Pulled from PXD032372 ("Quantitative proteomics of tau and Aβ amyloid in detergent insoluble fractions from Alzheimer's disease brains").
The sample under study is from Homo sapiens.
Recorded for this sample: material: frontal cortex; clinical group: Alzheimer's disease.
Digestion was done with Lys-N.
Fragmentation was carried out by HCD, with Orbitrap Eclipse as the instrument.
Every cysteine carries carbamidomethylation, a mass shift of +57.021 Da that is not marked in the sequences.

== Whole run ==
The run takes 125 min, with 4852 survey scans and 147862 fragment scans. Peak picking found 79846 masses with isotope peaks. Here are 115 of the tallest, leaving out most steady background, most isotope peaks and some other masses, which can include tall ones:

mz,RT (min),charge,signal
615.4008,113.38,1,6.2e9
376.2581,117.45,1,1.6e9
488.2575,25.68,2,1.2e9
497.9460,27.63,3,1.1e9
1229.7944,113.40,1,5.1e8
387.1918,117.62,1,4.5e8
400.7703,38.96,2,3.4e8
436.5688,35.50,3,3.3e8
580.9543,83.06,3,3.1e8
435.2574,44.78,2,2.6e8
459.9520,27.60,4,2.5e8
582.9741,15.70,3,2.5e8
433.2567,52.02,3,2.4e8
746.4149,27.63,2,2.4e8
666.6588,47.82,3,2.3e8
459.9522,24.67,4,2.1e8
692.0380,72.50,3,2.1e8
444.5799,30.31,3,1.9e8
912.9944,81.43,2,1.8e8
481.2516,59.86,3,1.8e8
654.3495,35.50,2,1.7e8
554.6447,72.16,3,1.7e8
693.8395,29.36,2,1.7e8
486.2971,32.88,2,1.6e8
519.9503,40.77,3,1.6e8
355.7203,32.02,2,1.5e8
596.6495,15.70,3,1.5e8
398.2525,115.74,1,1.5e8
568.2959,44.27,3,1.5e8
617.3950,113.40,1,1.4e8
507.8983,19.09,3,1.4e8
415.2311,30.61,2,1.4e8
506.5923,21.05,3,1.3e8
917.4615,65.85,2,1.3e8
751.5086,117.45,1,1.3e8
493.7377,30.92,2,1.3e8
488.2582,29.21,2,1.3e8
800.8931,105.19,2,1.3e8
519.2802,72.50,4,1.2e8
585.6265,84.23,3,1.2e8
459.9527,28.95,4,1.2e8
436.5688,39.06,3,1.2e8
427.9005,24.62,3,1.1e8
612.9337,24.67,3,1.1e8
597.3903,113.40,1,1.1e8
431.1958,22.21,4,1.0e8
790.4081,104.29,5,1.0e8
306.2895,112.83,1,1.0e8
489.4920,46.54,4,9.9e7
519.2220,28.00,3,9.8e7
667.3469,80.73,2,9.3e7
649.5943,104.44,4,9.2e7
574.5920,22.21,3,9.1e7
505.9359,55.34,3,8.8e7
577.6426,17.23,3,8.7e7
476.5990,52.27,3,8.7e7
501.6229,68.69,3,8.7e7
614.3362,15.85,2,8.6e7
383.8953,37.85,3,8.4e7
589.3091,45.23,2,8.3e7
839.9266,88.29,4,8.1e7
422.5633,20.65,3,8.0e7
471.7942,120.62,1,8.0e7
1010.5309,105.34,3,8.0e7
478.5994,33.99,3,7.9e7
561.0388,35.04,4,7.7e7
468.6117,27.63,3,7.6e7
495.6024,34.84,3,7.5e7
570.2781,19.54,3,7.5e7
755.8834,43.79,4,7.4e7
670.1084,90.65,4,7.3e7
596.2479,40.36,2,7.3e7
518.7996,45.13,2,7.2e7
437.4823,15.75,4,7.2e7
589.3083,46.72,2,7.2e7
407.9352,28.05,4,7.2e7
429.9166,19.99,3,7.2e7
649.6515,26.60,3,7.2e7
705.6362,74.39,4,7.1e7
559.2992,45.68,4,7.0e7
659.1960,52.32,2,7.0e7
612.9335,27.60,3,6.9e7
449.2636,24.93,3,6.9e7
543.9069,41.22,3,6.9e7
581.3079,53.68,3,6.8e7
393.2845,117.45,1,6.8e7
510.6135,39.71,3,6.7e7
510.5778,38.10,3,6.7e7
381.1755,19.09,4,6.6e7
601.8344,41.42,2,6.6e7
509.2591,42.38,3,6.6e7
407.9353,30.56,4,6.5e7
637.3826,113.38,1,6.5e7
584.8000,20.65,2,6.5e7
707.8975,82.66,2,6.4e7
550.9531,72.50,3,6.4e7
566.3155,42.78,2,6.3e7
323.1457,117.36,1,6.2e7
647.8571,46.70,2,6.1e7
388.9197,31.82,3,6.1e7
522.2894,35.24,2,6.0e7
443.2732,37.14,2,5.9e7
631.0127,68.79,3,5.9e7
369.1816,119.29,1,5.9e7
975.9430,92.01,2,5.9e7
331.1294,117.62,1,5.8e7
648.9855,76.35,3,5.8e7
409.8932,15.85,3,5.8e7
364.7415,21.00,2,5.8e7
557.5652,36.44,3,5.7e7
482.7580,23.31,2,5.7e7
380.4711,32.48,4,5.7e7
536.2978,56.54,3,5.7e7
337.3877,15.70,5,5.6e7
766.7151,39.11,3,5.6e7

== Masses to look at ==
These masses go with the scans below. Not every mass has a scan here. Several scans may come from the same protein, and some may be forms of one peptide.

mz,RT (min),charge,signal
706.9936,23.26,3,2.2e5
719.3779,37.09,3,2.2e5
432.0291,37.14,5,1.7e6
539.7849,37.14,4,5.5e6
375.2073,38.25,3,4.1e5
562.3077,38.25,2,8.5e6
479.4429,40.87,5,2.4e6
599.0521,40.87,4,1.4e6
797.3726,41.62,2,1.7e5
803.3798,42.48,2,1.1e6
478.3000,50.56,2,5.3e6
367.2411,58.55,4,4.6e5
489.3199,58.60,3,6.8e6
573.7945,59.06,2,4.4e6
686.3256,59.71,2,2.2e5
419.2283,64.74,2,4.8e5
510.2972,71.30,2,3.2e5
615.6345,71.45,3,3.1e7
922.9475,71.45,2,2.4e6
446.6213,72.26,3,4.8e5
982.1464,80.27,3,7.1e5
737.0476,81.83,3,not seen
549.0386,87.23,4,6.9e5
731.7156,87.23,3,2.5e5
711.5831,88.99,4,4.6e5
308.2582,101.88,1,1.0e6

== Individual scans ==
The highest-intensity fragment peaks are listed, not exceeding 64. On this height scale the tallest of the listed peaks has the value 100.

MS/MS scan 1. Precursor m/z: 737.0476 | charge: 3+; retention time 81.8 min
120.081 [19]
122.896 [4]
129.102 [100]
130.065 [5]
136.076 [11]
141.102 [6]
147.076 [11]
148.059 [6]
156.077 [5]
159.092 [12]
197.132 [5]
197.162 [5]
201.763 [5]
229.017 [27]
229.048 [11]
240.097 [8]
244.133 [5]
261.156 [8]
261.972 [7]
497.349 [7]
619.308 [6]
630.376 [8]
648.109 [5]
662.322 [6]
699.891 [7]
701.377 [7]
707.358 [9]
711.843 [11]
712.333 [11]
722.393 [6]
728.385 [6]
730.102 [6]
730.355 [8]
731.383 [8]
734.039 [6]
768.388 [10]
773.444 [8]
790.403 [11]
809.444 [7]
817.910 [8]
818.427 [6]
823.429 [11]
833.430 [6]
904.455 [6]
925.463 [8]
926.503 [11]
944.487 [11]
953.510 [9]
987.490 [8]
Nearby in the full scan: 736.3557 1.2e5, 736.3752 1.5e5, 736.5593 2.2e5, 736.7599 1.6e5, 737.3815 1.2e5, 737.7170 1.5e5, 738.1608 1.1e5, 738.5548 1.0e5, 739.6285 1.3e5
Best hit: KEM[Oxidation]SGDVRDAFVAIVQSVKN
Conf.: strong
Lower-ranked matches: n/a
Source protein: Annexin A6 (ANXA6, P08133)
Labelled peaks:
120.081 immonium F
244.133 y2-NH3
261.156 y2
711.843 b13++
731.383 parent-NH3+++
768.388 b14++
773.444 y14++
817.910 b15++
925.463 b17++

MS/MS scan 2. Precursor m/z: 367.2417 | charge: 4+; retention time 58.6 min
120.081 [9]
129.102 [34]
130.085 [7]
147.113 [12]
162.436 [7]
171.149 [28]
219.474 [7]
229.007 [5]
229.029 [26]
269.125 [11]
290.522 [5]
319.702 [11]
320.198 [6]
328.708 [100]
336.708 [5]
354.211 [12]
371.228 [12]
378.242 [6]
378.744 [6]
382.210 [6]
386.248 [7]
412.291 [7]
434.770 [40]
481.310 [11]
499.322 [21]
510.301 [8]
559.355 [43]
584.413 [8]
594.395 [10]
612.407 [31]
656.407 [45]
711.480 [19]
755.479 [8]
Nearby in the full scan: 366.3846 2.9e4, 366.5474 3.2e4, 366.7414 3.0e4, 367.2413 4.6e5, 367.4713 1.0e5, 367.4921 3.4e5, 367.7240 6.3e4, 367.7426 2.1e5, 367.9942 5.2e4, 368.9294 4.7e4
Best hit: KLGLSLVVPGGGIKK
Conf.: very strong
Lower-ranked matches: n/a
Source protein: Gamma-soluble NSF attachment protein (NAPG, Q99747)
Labelled peaks:
129.102 y1-H2O
130.085 y1-NH3
147.113 y1
219.474 y7+++
269.125 internal PGGG
320.198 y7-NH3++
328.708 y7++
371.228 internal LGLS
378.242 y8++
382.210 internal PGGGI
412.291 b4
481.310 b5-H2O
499.322 b5
510.301 internal PGGGIK
559.355 y6
584.413 a6
594.395 b6-H2O
612.407 b6
656.407 y7
711.480 b7
755.479 y8

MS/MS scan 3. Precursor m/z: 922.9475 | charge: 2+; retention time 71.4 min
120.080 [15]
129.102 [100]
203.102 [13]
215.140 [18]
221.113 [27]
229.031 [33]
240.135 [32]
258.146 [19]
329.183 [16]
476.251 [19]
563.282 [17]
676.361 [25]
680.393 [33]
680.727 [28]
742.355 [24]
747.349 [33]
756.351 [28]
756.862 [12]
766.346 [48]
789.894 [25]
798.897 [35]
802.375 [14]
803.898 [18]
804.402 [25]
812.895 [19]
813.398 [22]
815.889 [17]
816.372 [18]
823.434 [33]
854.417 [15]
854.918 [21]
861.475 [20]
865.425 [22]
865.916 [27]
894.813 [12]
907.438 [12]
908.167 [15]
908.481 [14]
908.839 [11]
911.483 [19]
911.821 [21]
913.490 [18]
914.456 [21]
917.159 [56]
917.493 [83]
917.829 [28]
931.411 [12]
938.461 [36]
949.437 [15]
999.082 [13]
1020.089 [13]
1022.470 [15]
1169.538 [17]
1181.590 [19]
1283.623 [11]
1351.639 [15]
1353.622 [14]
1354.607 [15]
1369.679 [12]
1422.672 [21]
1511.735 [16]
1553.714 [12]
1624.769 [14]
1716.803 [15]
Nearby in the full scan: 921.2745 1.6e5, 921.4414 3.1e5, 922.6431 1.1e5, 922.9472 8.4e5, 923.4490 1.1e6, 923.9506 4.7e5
Best hit: KEAFSLFDKDGDGTITT
Conf.: very strong
Lower-ranked matches: n/a
Source protein: Calmodulin-1 (CALM1, P0DP23)
Labelled peaks:
120.080 immonium F
203.102 y2-H2O
221.113 y2
240.135 b2-H2O
258.146 b2
329.183 b3
476.251 b4
563.282 b5
676.361 b6
747.349 b14-H2O++
756.351 b14++
803.898 b15-H2O++
804.402 b15-H2O++ M+1
812.895 b15++
813.398 b15++ M+1
823.434 b7
854.417 b16-H2O++
854.918 b16-NH3++
907.438 y9
938.461 b8
1022.470 y10
1169.538 y11
1181.590 b10
1351.639 y13-H2O
1353.622 b12
1624.769 b15
1716.803 y16

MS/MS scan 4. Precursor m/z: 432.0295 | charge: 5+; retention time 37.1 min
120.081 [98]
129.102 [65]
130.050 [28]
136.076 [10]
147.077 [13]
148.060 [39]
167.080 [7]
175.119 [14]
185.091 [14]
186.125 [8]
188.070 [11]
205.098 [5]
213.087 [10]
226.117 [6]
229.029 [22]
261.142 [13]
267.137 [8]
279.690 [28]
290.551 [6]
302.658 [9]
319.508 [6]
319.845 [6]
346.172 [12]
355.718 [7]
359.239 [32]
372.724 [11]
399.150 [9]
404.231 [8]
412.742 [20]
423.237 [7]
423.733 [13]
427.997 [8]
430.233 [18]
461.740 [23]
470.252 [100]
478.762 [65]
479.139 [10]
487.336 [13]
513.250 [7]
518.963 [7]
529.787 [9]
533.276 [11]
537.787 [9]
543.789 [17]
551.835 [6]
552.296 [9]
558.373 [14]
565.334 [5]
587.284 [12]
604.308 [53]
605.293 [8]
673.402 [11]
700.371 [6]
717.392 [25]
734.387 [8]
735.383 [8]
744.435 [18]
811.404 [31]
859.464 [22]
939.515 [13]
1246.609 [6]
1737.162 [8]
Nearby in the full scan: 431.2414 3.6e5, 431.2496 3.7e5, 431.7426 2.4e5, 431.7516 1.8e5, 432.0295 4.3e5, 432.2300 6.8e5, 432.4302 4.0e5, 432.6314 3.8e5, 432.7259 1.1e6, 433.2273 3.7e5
Best hit: KGTVRPANDFNPDADAKALR
Conf.: very strong
Lower-ranked matches: n/a
Source protein: Annexin A6 (ANXA6, P08133)
Labelled peaks:
120.081 immonium F
175.119 y1
185.091 internal PD-CO
186.125 b2
213.087 internal PD
279.690 y5++
319.508 y9+++
319.845 y9+++ M+1
355.718 b7++
359.239 y3
372.724 y7++
399.150 internal PDAD
404.231 b8-NH3++
412.742 b8++
430.233 y8++
461.740 b9-NH3++
470.252 b9++
478.762 y9++
487.336 y4
543.789 b10++
558.373 y5
673.402 y6
744.435 y7
859.464 y8
939.515 b9

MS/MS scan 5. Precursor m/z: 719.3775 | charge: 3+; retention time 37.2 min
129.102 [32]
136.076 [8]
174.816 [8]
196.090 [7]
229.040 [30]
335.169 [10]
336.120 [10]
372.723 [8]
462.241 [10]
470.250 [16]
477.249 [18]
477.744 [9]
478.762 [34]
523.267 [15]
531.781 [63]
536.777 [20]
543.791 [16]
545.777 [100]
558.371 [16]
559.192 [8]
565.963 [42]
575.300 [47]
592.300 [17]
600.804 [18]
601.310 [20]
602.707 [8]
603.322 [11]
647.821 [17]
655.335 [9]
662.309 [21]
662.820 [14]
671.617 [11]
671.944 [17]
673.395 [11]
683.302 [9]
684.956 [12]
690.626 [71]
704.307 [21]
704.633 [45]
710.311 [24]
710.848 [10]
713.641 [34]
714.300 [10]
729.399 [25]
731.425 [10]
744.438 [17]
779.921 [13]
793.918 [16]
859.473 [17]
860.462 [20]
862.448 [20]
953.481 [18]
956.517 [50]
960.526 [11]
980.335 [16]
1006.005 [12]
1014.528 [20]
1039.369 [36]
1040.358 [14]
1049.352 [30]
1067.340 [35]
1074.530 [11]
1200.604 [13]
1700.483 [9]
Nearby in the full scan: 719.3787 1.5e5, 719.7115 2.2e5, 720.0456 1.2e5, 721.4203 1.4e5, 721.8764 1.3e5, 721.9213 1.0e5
Same neutral mass as scan 4, at another charge and at about the same time. The peaks in common include that scan's b9++, b10++, y5, y6, y7, y7++, y8 and y9++.
Best hit: KGTVRPANDFNPDADAKALR
Conf.: strong
Lower-ranked matches: n/a
Source protein: Annexin A6 (ANXA6, P08133)
Labelled peaks:
372.723 y7++
470.250 b9++
478.762 y9++
543.791 b10++
558.371 y5
592.300 b11-NH3++
600.804 b11++
601.310 b11++ M+1
673.395 y6
744.438 y7
859.473 y8
956.517 y9
1006.005 y19-NH3++
1014.528 y19++
1200.604 b11

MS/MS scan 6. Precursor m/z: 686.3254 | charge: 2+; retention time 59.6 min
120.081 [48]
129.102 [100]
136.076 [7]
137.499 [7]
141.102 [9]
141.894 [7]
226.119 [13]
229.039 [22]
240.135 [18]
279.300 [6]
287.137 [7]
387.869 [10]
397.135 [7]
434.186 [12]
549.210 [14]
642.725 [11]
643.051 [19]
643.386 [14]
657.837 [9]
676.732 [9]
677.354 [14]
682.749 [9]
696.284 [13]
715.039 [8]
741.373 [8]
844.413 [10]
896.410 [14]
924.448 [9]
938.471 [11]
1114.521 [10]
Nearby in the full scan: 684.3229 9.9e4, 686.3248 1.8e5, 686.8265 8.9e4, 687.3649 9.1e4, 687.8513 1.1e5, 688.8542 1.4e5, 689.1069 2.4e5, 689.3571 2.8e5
Relative to scan 3, this peptide measures about 473.24 Da lighter. Shared peaks include scan 3's b8. Moved by the same mass: that scan's y9 to 434.186 (y4 here), y11 to 696.284 (y6 here).
Best hit: KEAFSLFDKDGD
Conf.: strong
Lower-ranked matches: n/a
Source protein: Calmodulin-1 (CALM1, P0DP23) (or a close relative)
Labelled peaks:
120.081 immonium F
240.135 b2-H2O
434.186 y4
549.210 y5
696.284 y6
896.410 y8
938.471 b8
1114.521 y10

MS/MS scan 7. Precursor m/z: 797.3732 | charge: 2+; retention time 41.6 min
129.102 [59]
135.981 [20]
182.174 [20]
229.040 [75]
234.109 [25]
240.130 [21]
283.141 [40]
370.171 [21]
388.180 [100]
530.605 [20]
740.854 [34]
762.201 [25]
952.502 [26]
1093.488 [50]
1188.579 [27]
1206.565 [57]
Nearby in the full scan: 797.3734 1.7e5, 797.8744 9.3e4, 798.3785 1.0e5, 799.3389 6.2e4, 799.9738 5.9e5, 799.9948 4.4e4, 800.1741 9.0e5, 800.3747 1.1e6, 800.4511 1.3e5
Best hit: KQAEETYENIPGQS
Conf.: weak
Lower-ranked matches: n/a
Source protein: Importin-5 (IPO5, O00410), if the peptide is right
Labelled peaks:
234.109 y2
240.130 b2-NH3
283.141 internal PGQ
370.171 y4-H2O
388.180 y4
1093.488 b9
1206.565 b10

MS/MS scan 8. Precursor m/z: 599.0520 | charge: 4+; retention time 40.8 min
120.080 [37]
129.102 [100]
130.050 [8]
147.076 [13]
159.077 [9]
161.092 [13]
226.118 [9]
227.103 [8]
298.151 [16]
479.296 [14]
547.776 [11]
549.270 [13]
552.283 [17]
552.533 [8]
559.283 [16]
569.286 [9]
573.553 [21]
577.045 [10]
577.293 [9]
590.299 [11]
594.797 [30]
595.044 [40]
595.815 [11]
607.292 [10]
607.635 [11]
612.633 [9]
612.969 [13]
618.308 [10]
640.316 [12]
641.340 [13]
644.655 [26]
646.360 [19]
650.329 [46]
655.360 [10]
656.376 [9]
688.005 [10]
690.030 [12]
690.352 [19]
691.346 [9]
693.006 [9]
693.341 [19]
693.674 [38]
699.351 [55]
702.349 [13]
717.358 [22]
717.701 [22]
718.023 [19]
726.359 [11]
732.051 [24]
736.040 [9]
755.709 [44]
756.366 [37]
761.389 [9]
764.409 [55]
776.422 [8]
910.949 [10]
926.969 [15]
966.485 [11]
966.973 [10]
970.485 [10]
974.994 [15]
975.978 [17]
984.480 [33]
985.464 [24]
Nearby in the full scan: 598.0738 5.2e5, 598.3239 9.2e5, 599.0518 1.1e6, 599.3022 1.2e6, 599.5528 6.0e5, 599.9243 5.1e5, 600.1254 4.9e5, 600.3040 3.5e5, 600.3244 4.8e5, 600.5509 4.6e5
Best hit: KDACLREAVAHENNRALFHAA
Conf.: strong
Lower-ranked matches: n/a
Source protein: Gamma-soluble NSF attachment protein (NAPG, Q99747)
Labelled peaks:
120.080 immonium F
161.092 y2
226.118 b2-H2O
227.103 b2-NH3
298.151 y3
549.270 b10-NH3++
594.797 parent-NH3++++
595.044 parent-NH3++++ M+1
612.633 b16+++
612.969 b16+++ M+1
640.316 y11++
650.329 b17+++
693.674 y18+++
699.351 b18+++
717.358 y19+++
726.359 b6-H2O
755.709 y20+++
966.485 b17-NH3++
974.994 b17++

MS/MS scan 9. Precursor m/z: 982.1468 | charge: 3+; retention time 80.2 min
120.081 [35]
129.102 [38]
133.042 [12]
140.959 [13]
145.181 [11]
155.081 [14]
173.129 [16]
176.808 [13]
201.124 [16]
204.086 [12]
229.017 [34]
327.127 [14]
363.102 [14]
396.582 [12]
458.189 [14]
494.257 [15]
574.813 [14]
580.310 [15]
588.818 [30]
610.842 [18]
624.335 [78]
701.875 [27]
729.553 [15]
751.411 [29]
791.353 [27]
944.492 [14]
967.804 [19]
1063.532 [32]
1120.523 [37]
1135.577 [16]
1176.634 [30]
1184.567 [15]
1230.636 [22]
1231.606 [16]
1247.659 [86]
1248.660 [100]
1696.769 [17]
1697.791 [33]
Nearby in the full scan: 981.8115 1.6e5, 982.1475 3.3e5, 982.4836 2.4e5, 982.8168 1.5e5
Best hit: KKLSENTDFLAPGVSSFTDSNQQESIT at M+1
Conf.: weak
Lower-ranked matches: KKLSENTDFLAPGVSSFTDSN[Deamidated]QQESIT - very weak
Either deamidation, or the instrument picked a heavier isotope.
Source protein: SPARC-like protein 1 (SPARCL1, Q14515), if the peptide is right
Labelled peaks, taking the likeliest candidate:
120.081 immonium F
129.102 b2++
580.310 b10-NH3++
588.818 b10++
624.335 b11++
1063.532 b9
1176.634 b10
1230.636 b11-NH3
1247.659 b11
1248.660 b11 M+1
1696.769 y16

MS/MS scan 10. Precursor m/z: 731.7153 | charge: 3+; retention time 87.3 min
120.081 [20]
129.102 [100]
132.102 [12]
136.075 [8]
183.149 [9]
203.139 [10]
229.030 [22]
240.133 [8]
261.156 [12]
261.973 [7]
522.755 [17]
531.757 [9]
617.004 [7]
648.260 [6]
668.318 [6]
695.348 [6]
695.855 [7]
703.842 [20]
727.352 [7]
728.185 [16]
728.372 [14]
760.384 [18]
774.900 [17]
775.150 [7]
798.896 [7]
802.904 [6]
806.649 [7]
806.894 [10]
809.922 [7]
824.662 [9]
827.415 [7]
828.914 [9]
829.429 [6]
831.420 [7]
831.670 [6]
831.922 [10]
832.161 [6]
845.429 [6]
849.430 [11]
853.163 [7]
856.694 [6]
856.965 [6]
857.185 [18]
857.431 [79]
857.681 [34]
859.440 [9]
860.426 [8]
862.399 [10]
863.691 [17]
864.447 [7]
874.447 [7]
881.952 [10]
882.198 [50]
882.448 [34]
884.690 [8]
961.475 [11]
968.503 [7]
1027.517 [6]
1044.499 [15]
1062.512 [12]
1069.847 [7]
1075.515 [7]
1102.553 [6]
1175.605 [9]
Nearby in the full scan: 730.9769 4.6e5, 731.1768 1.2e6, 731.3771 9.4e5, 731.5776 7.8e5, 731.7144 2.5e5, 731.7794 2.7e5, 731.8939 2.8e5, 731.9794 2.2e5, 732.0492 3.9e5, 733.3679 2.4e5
Against scan 1, this peptide measures about 16.00 Da lighter. Shared peaks include scan 1's y2. Shifted by that mass, divided by the ion's charge: scan 1's b13++ to 703.842, b14++ to 760.384, b15++ to 809.922.
Best hit: KEMSGDVRDAFVAIVQSVKN
Conf.: strong
Lower-ranked matches: n/a
Source protein: Annexin A6 (ANXA6, P08133)
Labelled peaks:
120.081 immonium F
240.133 b2-H2O
261.156 y2
648.260 b6
668.318 b12++
703.842 b13++
760.384 b14++
809.922 b15++
968.503 y18++

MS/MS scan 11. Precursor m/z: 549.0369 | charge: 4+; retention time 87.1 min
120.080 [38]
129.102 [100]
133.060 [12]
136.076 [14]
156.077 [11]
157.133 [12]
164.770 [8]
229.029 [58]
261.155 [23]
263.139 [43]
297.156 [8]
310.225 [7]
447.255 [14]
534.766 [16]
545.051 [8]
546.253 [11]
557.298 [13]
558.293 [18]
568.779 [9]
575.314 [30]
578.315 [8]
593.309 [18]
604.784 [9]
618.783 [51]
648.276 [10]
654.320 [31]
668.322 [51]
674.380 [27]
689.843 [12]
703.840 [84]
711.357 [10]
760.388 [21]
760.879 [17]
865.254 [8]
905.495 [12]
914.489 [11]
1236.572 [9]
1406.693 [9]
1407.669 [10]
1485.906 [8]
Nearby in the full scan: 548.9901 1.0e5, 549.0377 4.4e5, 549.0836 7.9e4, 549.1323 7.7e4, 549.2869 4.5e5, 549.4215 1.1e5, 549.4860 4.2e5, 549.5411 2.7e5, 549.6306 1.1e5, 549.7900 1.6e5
Same neutral mass as scan 10, at another charge and at about the same time. Recurring here: that scan's b6, b12++, b13++, b14++ and y2.
Best hit: KEMSGDVRDAFVAIVQSVKN
Conf.: strong
Lower-ranked matches: n/a
Source protein: Annexin A6 (ANXA6, P08133)
Labelled peaks:
120.080 immonium F
133.060 y1
261.155 y2
447.255 y4
557.298 y5-H2O
558.293 y5-NH3
575.314 y5
618.783 b11++
648.276 b6
668.322 b12++
674.380 y6
703.840 b13++
760.388 b14++
1236.572 b11
1406.693 b13

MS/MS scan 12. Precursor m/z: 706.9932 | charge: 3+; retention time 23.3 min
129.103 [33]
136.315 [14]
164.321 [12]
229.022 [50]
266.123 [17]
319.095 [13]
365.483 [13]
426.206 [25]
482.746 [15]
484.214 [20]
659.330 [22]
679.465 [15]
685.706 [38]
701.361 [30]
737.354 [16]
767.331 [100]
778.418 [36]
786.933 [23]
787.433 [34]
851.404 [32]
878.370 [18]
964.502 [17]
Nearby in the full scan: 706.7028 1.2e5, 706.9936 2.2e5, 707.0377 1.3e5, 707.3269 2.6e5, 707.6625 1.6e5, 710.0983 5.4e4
Best hit: KVHENENIGTTEPGEHQEA
Conf.: strong
Lower-ranked matches: n/a
Source protein: SPARC-like protein 1 (SPARCL1, Q14515)
Labelled peaks:
266.123 internal HQ
426.206 b7++
482.746 b8++
484.214 y4
737.354 b6
767.331 y7
851.404 b7
878.370 y8-H2O
964.502 b8

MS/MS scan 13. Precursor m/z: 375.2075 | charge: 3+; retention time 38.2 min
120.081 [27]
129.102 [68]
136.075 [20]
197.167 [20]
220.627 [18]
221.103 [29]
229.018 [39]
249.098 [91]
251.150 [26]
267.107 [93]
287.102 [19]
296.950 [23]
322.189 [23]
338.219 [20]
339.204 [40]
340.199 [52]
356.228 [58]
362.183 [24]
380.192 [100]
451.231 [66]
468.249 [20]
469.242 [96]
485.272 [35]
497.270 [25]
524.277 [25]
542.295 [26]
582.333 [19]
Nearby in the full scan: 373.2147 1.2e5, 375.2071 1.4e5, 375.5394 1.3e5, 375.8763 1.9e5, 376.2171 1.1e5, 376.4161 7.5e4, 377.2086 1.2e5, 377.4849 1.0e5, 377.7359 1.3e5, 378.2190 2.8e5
Best hit: KINEGLEHLA
Conf.: very strong
Lower-ranked matches: n/a
Source protein: Gamma-soluble NSF attachment protein (NAPG, Q99747)
Labelled peaks:
249.098 internal EH-H2O
251.150 internal HL
267.107 internal EH
322.189 y3-H2O
338.219 b3-H2O
339.204 b3-NH3
340.199 y3
356.228 b3
362.183 internal LEH-H2O
380.192 internal LEH
451.231 y4-H2O
468.249 b4-NH3
469.242 y4
485.272 b4
524.277 b5-H2O
542.295 b5
582.333 y5

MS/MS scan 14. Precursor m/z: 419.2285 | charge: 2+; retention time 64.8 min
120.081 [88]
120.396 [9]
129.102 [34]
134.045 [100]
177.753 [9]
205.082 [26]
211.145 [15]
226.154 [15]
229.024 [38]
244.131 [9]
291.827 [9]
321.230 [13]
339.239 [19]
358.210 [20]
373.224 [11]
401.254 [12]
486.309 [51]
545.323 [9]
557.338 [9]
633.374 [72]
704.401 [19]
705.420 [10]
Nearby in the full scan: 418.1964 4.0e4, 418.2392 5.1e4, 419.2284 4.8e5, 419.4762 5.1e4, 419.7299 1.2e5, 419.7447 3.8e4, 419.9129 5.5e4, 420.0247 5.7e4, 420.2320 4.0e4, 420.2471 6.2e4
Best hit: KPLFFAD
Conf.: moderate
Lower-ranked matches: KPFIFAD - very weak
Another sequence also explains some of the peaks.
Source protein: Annexin A6 (ANXA6, P08133), if the peptide is right
Labelled peaks, taking the likeliest candidate:
120.081 immonium F
134.045 y1
205.082 y2
211.145 internal PL
226.154 b2
321.230 b3-H2O
339.239 b3
358.210 internal PLF
486.309 b4
633.374 b5
704.401 b6

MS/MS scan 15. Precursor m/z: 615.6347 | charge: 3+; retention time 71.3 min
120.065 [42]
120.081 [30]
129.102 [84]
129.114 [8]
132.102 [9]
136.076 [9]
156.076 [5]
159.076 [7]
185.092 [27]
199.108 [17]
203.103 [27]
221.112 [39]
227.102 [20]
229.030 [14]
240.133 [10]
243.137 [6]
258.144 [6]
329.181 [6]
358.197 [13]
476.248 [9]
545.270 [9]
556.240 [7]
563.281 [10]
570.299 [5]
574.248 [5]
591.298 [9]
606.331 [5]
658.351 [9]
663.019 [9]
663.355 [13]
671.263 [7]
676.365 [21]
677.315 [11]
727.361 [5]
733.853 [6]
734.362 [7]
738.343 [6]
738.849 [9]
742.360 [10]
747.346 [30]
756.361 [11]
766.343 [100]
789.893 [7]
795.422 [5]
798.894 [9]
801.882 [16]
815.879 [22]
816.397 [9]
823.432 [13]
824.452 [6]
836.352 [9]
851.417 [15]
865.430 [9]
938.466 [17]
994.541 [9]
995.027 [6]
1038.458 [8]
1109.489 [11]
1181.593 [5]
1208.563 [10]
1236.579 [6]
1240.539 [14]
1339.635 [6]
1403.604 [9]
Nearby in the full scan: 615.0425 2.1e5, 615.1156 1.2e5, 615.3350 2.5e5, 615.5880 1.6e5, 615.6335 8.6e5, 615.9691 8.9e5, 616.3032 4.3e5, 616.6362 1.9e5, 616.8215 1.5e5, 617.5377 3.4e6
The same neutral mass as scan 3, at another charge and at about the same time. The peaks in common include scan 3's b4, b5, b6, b7, b8, b10, b14++ and y2.
Best hit: KEAFSLFDKDGDGTITT
Conf.: very strong
Lower-ranked matches: n/a
Source protein: Calmodulin-1 (CALM1, P0DP23)
Labelled peaks:
120.065 y1
120.081 immonium F
203.103 y2-H2O
221.112 y2
240.133 b2-H2O
258.144 b2
329.181 b3
476.248 b4
545.270 b5-H2O
563.281 b5
591.298 b10++
658.351 b6-H2O
676.365 b6
677.315 b12++
747.346 b14-H2O++
756.361 b14++
823.432 b7
938.466 b8
1181.593 b10

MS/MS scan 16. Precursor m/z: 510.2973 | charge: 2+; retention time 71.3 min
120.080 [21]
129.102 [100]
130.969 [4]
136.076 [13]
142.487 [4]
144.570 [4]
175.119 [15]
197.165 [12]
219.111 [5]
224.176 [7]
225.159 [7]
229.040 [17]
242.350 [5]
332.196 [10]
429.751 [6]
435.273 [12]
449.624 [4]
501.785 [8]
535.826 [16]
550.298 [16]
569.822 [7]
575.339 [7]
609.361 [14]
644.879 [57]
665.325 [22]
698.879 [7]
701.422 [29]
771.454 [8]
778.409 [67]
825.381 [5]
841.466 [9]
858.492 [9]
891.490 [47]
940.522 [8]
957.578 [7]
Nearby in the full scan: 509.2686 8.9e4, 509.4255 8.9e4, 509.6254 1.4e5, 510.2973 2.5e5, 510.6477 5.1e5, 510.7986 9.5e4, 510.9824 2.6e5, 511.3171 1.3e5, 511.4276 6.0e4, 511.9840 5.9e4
Best hit: KLLDDLFR
Conf.: very strong
Lower-ranked matches: n/a
Source protein: Apoptotic chromatin condensation inducer in the nucleus (ACIN1, Q9UKV3)
Labelled peaks:
120.080 immonium F
175.119 y1
224.176 b2-H2O
225.159 b2-NH3
435.273 y3
501.785 parent-NH3++
550.298 y4
665.325 y5
778.409 y6
891.490 y7

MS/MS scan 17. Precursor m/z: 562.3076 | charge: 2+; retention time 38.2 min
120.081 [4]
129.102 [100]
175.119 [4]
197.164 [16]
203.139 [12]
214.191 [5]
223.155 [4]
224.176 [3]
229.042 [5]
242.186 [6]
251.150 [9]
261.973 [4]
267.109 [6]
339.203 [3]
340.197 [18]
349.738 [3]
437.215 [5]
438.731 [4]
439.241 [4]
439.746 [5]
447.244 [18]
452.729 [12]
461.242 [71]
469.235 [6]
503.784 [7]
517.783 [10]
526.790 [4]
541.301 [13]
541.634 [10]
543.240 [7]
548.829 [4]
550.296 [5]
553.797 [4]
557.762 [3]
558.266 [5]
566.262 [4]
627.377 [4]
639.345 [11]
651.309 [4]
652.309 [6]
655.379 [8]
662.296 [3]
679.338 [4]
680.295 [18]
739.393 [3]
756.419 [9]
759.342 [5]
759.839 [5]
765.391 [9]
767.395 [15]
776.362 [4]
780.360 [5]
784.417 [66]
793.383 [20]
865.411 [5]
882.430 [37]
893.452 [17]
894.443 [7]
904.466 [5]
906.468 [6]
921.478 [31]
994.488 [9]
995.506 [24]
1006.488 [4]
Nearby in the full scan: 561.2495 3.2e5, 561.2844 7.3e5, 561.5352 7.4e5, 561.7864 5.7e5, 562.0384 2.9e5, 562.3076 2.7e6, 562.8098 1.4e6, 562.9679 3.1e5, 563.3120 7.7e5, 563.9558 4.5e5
Best hit: KINEGLEHLA
Conf.: very strong
Lower-ranked matches: n/a
Source protein: Gamma-soluble NSF attachment protein (NAPG, Q99747)
Labelled peaks:
203.139 y2
214.191 a2
223.155 internal HL-CO
224.176 b2-H2O
242.186 b2
251.150 internal HL
267.109 internal EH
339.203 b3-NH3
340.197 y3
437.215 internal GLEH
452.729 b8-NH3++
461.242 b8++
469.235 y4
517.783 b9++
553.797 parent-NH3++
627.377 a6
639.345 y6
655.379 b6
756.419 a7
767.395 b7-NH3
784.417 b7
865.411 y8-NH3
882.430 y8
921.478 b8
995.506 y9

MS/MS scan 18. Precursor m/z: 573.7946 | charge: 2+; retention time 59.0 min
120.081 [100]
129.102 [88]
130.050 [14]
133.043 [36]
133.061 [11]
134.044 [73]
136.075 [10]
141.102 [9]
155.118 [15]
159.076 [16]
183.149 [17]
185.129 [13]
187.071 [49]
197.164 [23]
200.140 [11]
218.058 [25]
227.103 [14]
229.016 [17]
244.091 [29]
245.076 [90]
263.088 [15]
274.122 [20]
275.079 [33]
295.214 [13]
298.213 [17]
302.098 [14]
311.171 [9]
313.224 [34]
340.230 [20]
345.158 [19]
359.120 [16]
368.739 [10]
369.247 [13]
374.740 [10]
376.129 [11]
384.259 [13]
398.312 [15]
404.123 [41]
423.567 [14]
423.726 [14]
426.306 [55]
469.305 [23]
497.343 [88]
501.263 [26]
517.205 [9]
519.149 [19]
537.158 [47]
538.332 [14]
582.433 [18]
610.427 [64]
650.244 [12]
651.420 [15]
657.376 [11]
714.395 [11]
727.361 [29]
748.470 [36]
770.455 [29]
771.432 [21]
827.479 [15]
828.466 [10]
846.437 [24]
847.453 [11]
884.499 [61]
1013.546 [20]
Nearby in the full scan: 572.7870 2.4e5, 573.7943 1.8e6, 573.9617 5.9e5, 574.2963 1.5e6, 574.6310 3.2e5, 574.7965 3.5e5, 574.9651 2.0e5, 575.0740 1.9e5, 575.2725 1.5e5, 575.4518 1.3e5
Best hit: KALLALCGGED
Conf.: very strong
Lower-ranked matches: n/a
Source protein: Annexin A6 (ANXA6, P08133)
Labelled peaks:
133.043 immonium C(cam)
134.044 y1
159.076 internal GE-CO
185.129 internal AL
187.071 internal GE
200.140 b2
218.058 internal CG
244.091 internal GGE
245.076 y2-H2O
263.088 y2
274.122 internal LC
275.079 internal CGG
295.214 b3-H2O
298.213 internal ALL
302.098 y3-H2O
313.224 b3
345.158 internal ALC
359.120 y4-H2O
369.247 internal ALLA
398.312 a4
404.123 internal CGGE
426.306 b4
497.343 b5
519.149 y5-H2O
537.158 y5
582.433 a6
610.427 b6
650.244 y6
770.455 b7
827.479 b8
884.499 b9
1013.546 b10

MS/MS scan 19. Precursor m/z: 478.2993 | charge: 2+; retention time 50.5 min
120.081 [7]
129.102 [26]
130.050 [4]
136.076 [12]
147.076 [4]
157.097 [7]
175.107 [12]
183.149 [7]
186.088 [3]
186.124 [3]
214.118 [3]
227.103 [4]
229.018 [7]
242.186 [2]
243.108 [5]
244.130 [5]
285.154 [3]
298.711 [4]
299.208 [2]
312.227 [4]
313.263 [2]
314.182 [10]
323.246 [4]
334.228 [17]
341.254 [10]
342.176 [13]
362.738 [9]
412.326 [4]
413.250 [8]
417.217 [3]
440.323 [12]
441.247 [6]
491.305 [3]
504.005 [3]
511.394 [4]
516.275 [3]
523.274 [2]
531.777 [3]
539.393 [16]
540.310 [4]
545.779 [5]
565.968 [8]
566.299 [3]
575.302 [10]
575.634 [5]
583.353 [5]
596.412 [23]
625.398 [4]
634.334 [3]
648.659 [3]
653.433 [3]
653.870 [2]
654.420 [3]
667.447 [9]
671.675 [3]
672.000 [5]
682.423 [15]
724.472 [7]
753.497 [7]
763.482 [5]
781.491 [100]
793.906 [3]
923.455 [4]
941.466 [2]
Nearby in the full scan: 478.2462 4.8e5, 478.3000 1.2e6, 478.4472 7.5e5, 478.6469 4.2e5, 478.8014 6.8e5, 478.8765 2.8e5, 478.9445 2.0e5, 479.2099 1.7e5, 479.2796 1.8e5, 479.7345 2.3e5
Best hit: KLVVVGAGGVG
Conf.: very strong
Lower-ranked matches: n/a
Source protein: GTPase KRas (KRAS, P01116) (or a close relative)
Labelled peaks:
157.097 y2-H2O
175.107 y2
186.088 internal GAG
214.118 y3-H2O
242.186 b2
243.108 internal GAGG
285.154 internal VGAG
298.711 b6++
312.227 internal LVV
313.263 a3
323.246 b3-H2O
334.228 b7++
341.254 b3
362.738 b8++
412.326 a4
440.323 b4
511.394 a5
516.275 y7
539.393 b5
596.412 b6
667.447 b7
724.472 b8
753.497 a9
763.482 b9-H2O
781.491 b9

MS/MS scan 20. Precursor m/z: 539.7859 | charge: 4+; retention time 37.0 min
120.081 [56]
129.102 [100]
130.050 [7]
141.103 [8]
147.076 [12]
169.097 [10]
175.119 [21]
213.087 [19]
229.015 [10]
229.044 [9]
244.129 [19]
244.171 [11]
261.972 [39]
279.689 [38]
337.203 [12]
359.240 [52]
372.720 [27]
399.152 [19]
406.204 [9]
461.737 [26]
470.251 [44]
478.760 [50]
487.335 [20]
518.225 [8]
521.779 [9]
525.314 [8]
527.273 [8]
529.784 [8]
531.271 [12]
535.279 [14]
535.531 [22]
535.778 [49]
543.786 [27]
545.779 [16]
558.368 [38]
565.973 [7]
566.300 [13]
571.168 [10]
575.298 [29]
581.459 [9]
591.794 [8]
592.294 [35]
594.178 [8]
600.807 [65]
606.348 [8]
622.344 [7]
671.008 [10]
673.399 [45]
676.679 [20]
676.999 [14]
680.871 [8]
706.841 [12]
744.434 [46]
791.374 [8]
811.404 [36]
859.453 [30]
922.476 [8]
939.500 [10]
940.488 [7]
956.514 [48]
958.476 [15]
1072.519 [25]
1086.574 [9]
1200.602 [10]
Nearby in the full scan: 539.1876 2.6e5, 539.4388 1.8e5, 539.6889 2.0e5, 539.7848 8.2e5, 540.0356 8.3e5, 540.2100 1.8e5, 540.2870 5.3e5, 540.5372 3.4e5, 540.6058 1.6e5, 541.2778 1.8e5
Same neutral mass as scan 4, at another charge and at about the same time. Recurring here: scan 4's y4, y5, y5++, y6, y7, y7++, y8 and y9++.
Best hit: KGTVRPANDFNPDADAKALR
Conf.: very strong
Lower-ranked matches: n/a
Source protein: Annexin A6 (ANXA6, P08133)
Labelled peaks:
120.081 immonium F
169.097 b2-NH3
175.119 y1
213.087 internal PD
244.171 y4++
279.689 y5++
337.203 y6++
359.240 y3
372.720 y7++
399.152 internal PDAD
461.737 b9-NH3++
470.251 b9++
478.760 y9++
487.335 y4
525.314 b5-NH3
527.273 y10-NH3++
535.279 parent-H2O++++
535.531 parent-NH3++++
535.778 y10++
543.786 b10++
558.368 y5
591.794 b11-H2O++
592.294 b11-NH3++
600.807 b11++
673.399 y6
676.679 y19+++
706.841 b13++
744.434 y7
791.374 b15-NH3++
859.453 y8
922.476 b9-NH3
939.500 b9
956.514 y9
1086.574 b10
1200.602 b11

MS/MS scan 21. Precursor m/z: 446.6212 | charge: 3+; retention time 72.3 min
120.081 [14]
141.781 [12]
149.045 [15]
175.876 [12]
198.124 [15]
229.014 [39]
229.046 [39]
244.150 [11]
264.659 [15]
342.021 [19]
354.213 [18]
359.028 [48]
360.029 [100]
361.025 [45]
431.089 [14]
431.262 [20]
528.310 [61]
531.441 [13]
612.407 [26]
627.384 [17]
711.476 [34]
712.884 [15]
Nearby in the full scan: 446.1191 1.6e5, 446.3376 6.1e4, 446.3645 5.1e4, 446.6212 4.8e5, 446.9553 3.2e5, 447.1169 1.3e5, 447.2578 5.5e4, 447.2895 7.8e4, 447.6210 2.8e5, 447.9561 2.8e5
Against scan 2, the neutral mass is about 128.10 Da lighter. The peaks in common include that scan's b6 and b7. Moved by the same mass, divided by the ion's charge: that scan's y6 to 431.262 (y5 here), y7 to 528.310 (y6 here), y7++ to 264.659 (y6++ here), y8 to 627.384 (y7 here).
Best hit: KLGLSLVVPGGGIK
Conf.: strong
Lower-ranked matches: n/a
Source protein: Gamma-soluble NSF attachment protein (NAPG, Q99747)
Labelled peaks:
264.659 y6++
431.262 y5
528.310 y6
612.407 b6
627.384 y7
711.476 b7

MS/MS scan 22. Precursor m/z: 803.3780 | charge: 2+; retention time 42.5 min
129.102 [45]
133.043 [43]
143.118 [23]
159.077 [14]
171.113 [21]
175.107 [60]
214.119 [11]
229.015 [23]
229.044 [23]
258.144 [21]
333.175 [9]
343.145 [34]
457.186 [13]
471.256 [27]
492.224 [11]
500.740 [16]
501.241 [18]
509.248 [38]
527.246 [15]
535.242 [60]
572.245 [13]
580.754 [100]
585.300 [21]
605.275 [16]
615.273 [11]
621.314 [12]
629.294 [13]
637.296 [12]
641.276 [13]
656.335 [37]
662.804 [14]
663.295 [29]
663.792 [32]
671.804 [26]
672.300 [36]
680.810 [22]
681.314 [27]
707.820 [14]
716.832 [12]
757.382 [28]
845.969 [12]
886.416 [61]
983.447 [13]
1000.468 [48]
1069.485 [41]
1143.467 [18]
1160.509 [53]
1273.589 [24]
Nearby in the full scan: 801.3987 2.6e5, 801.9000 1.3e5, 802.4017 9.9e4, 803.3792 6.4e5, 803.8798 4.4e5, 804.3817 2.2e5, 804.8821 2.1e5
Best hit: KENVNATENCISAVG
Conf.: very strong
Lower-ranked matches: n/a
Source protein: Importin-5 (IPO5, O00410)
Labelled peaks:
133.043 immonium C(cam)
143.118 internal AV-CO
159.077 internal SA
171.113 internal AV
175.107 y2
214.119 internal NV
258.144 b2
333.175 y4
471.256 b4
492.224 b9-NH3++
500.740 b9++
501.241 b9++ M+1
572.245 b10-NH3++
580.754 b10++
585.300 b5
637.296 b11++
656.335 b6
671.804 b12-H2O++
672.300 b12-NH3++
680.810 b12++
681.314 b12++ M+1
707.820 b13-NH3++
757.382 b7
886.416 b8
983.447 b9-NH3
1000.468 b9
1143.467 b10-NH3
1160.509 b10
1273.589 b11

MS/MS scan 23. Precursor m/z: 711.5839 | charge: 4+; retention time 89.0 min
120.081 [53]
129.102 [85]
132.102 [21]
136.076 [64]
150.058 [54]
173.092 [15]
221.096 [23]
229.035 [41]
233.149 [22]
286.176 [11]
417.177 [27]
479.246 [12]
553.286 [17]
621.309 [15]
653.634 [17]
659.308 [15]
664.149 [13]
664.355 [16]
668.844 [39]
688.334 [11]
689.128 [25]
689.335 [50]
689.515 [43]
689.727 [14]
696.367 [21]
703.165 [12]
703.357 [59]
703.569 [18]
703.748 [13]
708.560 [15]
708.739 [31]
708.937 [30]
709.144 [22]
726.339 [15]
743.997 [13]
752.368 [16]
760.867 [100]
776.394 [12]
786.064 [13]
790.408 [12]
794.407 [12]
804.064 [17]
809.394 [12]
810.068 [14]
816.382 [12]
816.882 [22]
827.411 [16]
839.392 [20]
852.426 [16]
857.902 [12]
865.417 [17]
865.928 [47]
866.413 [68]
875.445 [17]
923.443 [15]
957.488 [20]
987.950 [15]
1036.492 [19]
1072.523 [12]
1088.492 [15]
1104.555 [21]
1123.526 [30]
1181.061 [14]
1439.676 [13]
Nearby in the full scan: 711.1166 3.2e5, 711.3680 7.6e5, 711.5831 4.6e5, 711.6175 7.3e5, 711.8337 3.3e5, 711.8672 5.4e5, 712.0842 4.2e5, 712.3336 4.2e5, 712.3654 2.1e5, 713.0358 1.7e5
Best hit: KYRGSIHDFPGFDPNQDAEALYTAM
Conf.: strong
Lower-ranked matches: n/a
Source protein: Annexin A6 (ANXA6, P08133)
Labelled peaks:
120.081 immonium F
136.076 immonium Y
150.058 y1
221.096 y2
417.177 internal DFPG
479.246 b8++
621.309 b11-NH3++
703.357 b12++
760.867 b13++
809.394 b14++
857.902 b15-NH3++
866.413 b15++
957.488 b8
987.950 b17++
1104.555 b9
1123.526 b20++

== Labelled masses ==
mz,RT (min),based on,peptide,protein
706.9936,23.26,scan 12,KVHENENIGTTEPGEHQEA,SPARCL1
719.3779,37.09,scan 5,KGTVRPANDFNPDADAKALR,ANXA6
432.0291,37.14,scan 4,KGTVRPANDFNPDADAKALR,ANXA6
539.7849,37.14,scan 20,KGTVRPANDFNPDADAKALR,ANXA6
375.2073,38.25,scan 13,KINEGLEHLA,NAPG
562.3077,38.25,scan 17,KINEGLEHLA,NAPG
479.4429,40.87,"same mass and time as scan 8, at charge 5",KDACLREAVAHENNRALFHAA,NAPG
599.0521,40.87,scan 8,KDACLREAVAHENNRALFHAA,NAPG
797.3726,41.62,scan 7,KQAEETYENIPGQS (uncertain),"IPO5, if the peptide is right"
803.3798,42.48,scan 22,KENVNATENCISAVG,IPO5
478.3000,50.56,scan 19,KLVVVGAGGVG,KRAS (or a close relative)
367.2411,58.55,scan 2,KLGLSLVVPGGGIKK,NAPG
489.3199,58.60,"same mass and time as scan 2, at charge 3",KLGLSLVVPGGGIKK,NAPG
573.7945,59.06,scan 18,KALLALCGGED,ANXA6
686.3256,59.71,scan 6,KEAFSLFDKDGD,CALM1 (or a close relative)
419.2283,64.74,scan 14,KPLFFAD (uncertain),"ANXA6, if the peptide is right"
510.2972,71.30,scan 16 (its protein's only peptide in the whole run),KLLDDLFR,ACIN1 (rests on one peptide)
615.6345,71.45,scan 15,KEAFSLFDKDGDGTITT,CALM1
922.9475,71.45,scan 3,KEAFSLFDKDGDGTITT,CALM1
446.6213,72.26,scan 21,KLGLSLVVPGGGIK,NAPG
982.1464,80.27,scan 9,KKLSENTDFLAPGVSSFTDSNQQESIT at M+1 (uncertain),"SPARCL1, if the peptide is right"
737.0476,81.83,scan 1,KEM[Oxidation]SGDVRDAFVAIVQSVKN,ANXA6
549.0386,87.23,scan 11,KEMSGDVRDAFVAIVQSVKN,ANXA6
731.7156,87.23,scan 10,KEMSGDVRDAFVAIVQSVKN,ANXA6
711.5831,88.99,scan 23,KYRGSIHDFPGFDPNQDAEALYTAM,ANXA6
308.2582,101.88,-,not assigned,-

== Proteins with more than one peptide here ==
- Scans 1, 4, 5, 10, 11, 18, 20 and 23: 4 peptides of Annexin A6 (ANXA6, P08133). These scans cover residues 9-33, 354-373, 580-599 and 663-673 of its 673 residues. Scan 14 may belong here too.
- Scans 2, 8, 13, 17 and 21: 4 peptides of Gamma-soluble NSF attachment protein (NAPG, Q99747). These scans cover residues 5-14, 55-75 and 268-282 of its 312 residues.
- Scans 3, 6 and 15: 2 peptides of Calmodulin-1 (CALM1, P0DP23). These scans cover residues 14-30 of its 149 residues. 1 of the peptides could also come from a close relative.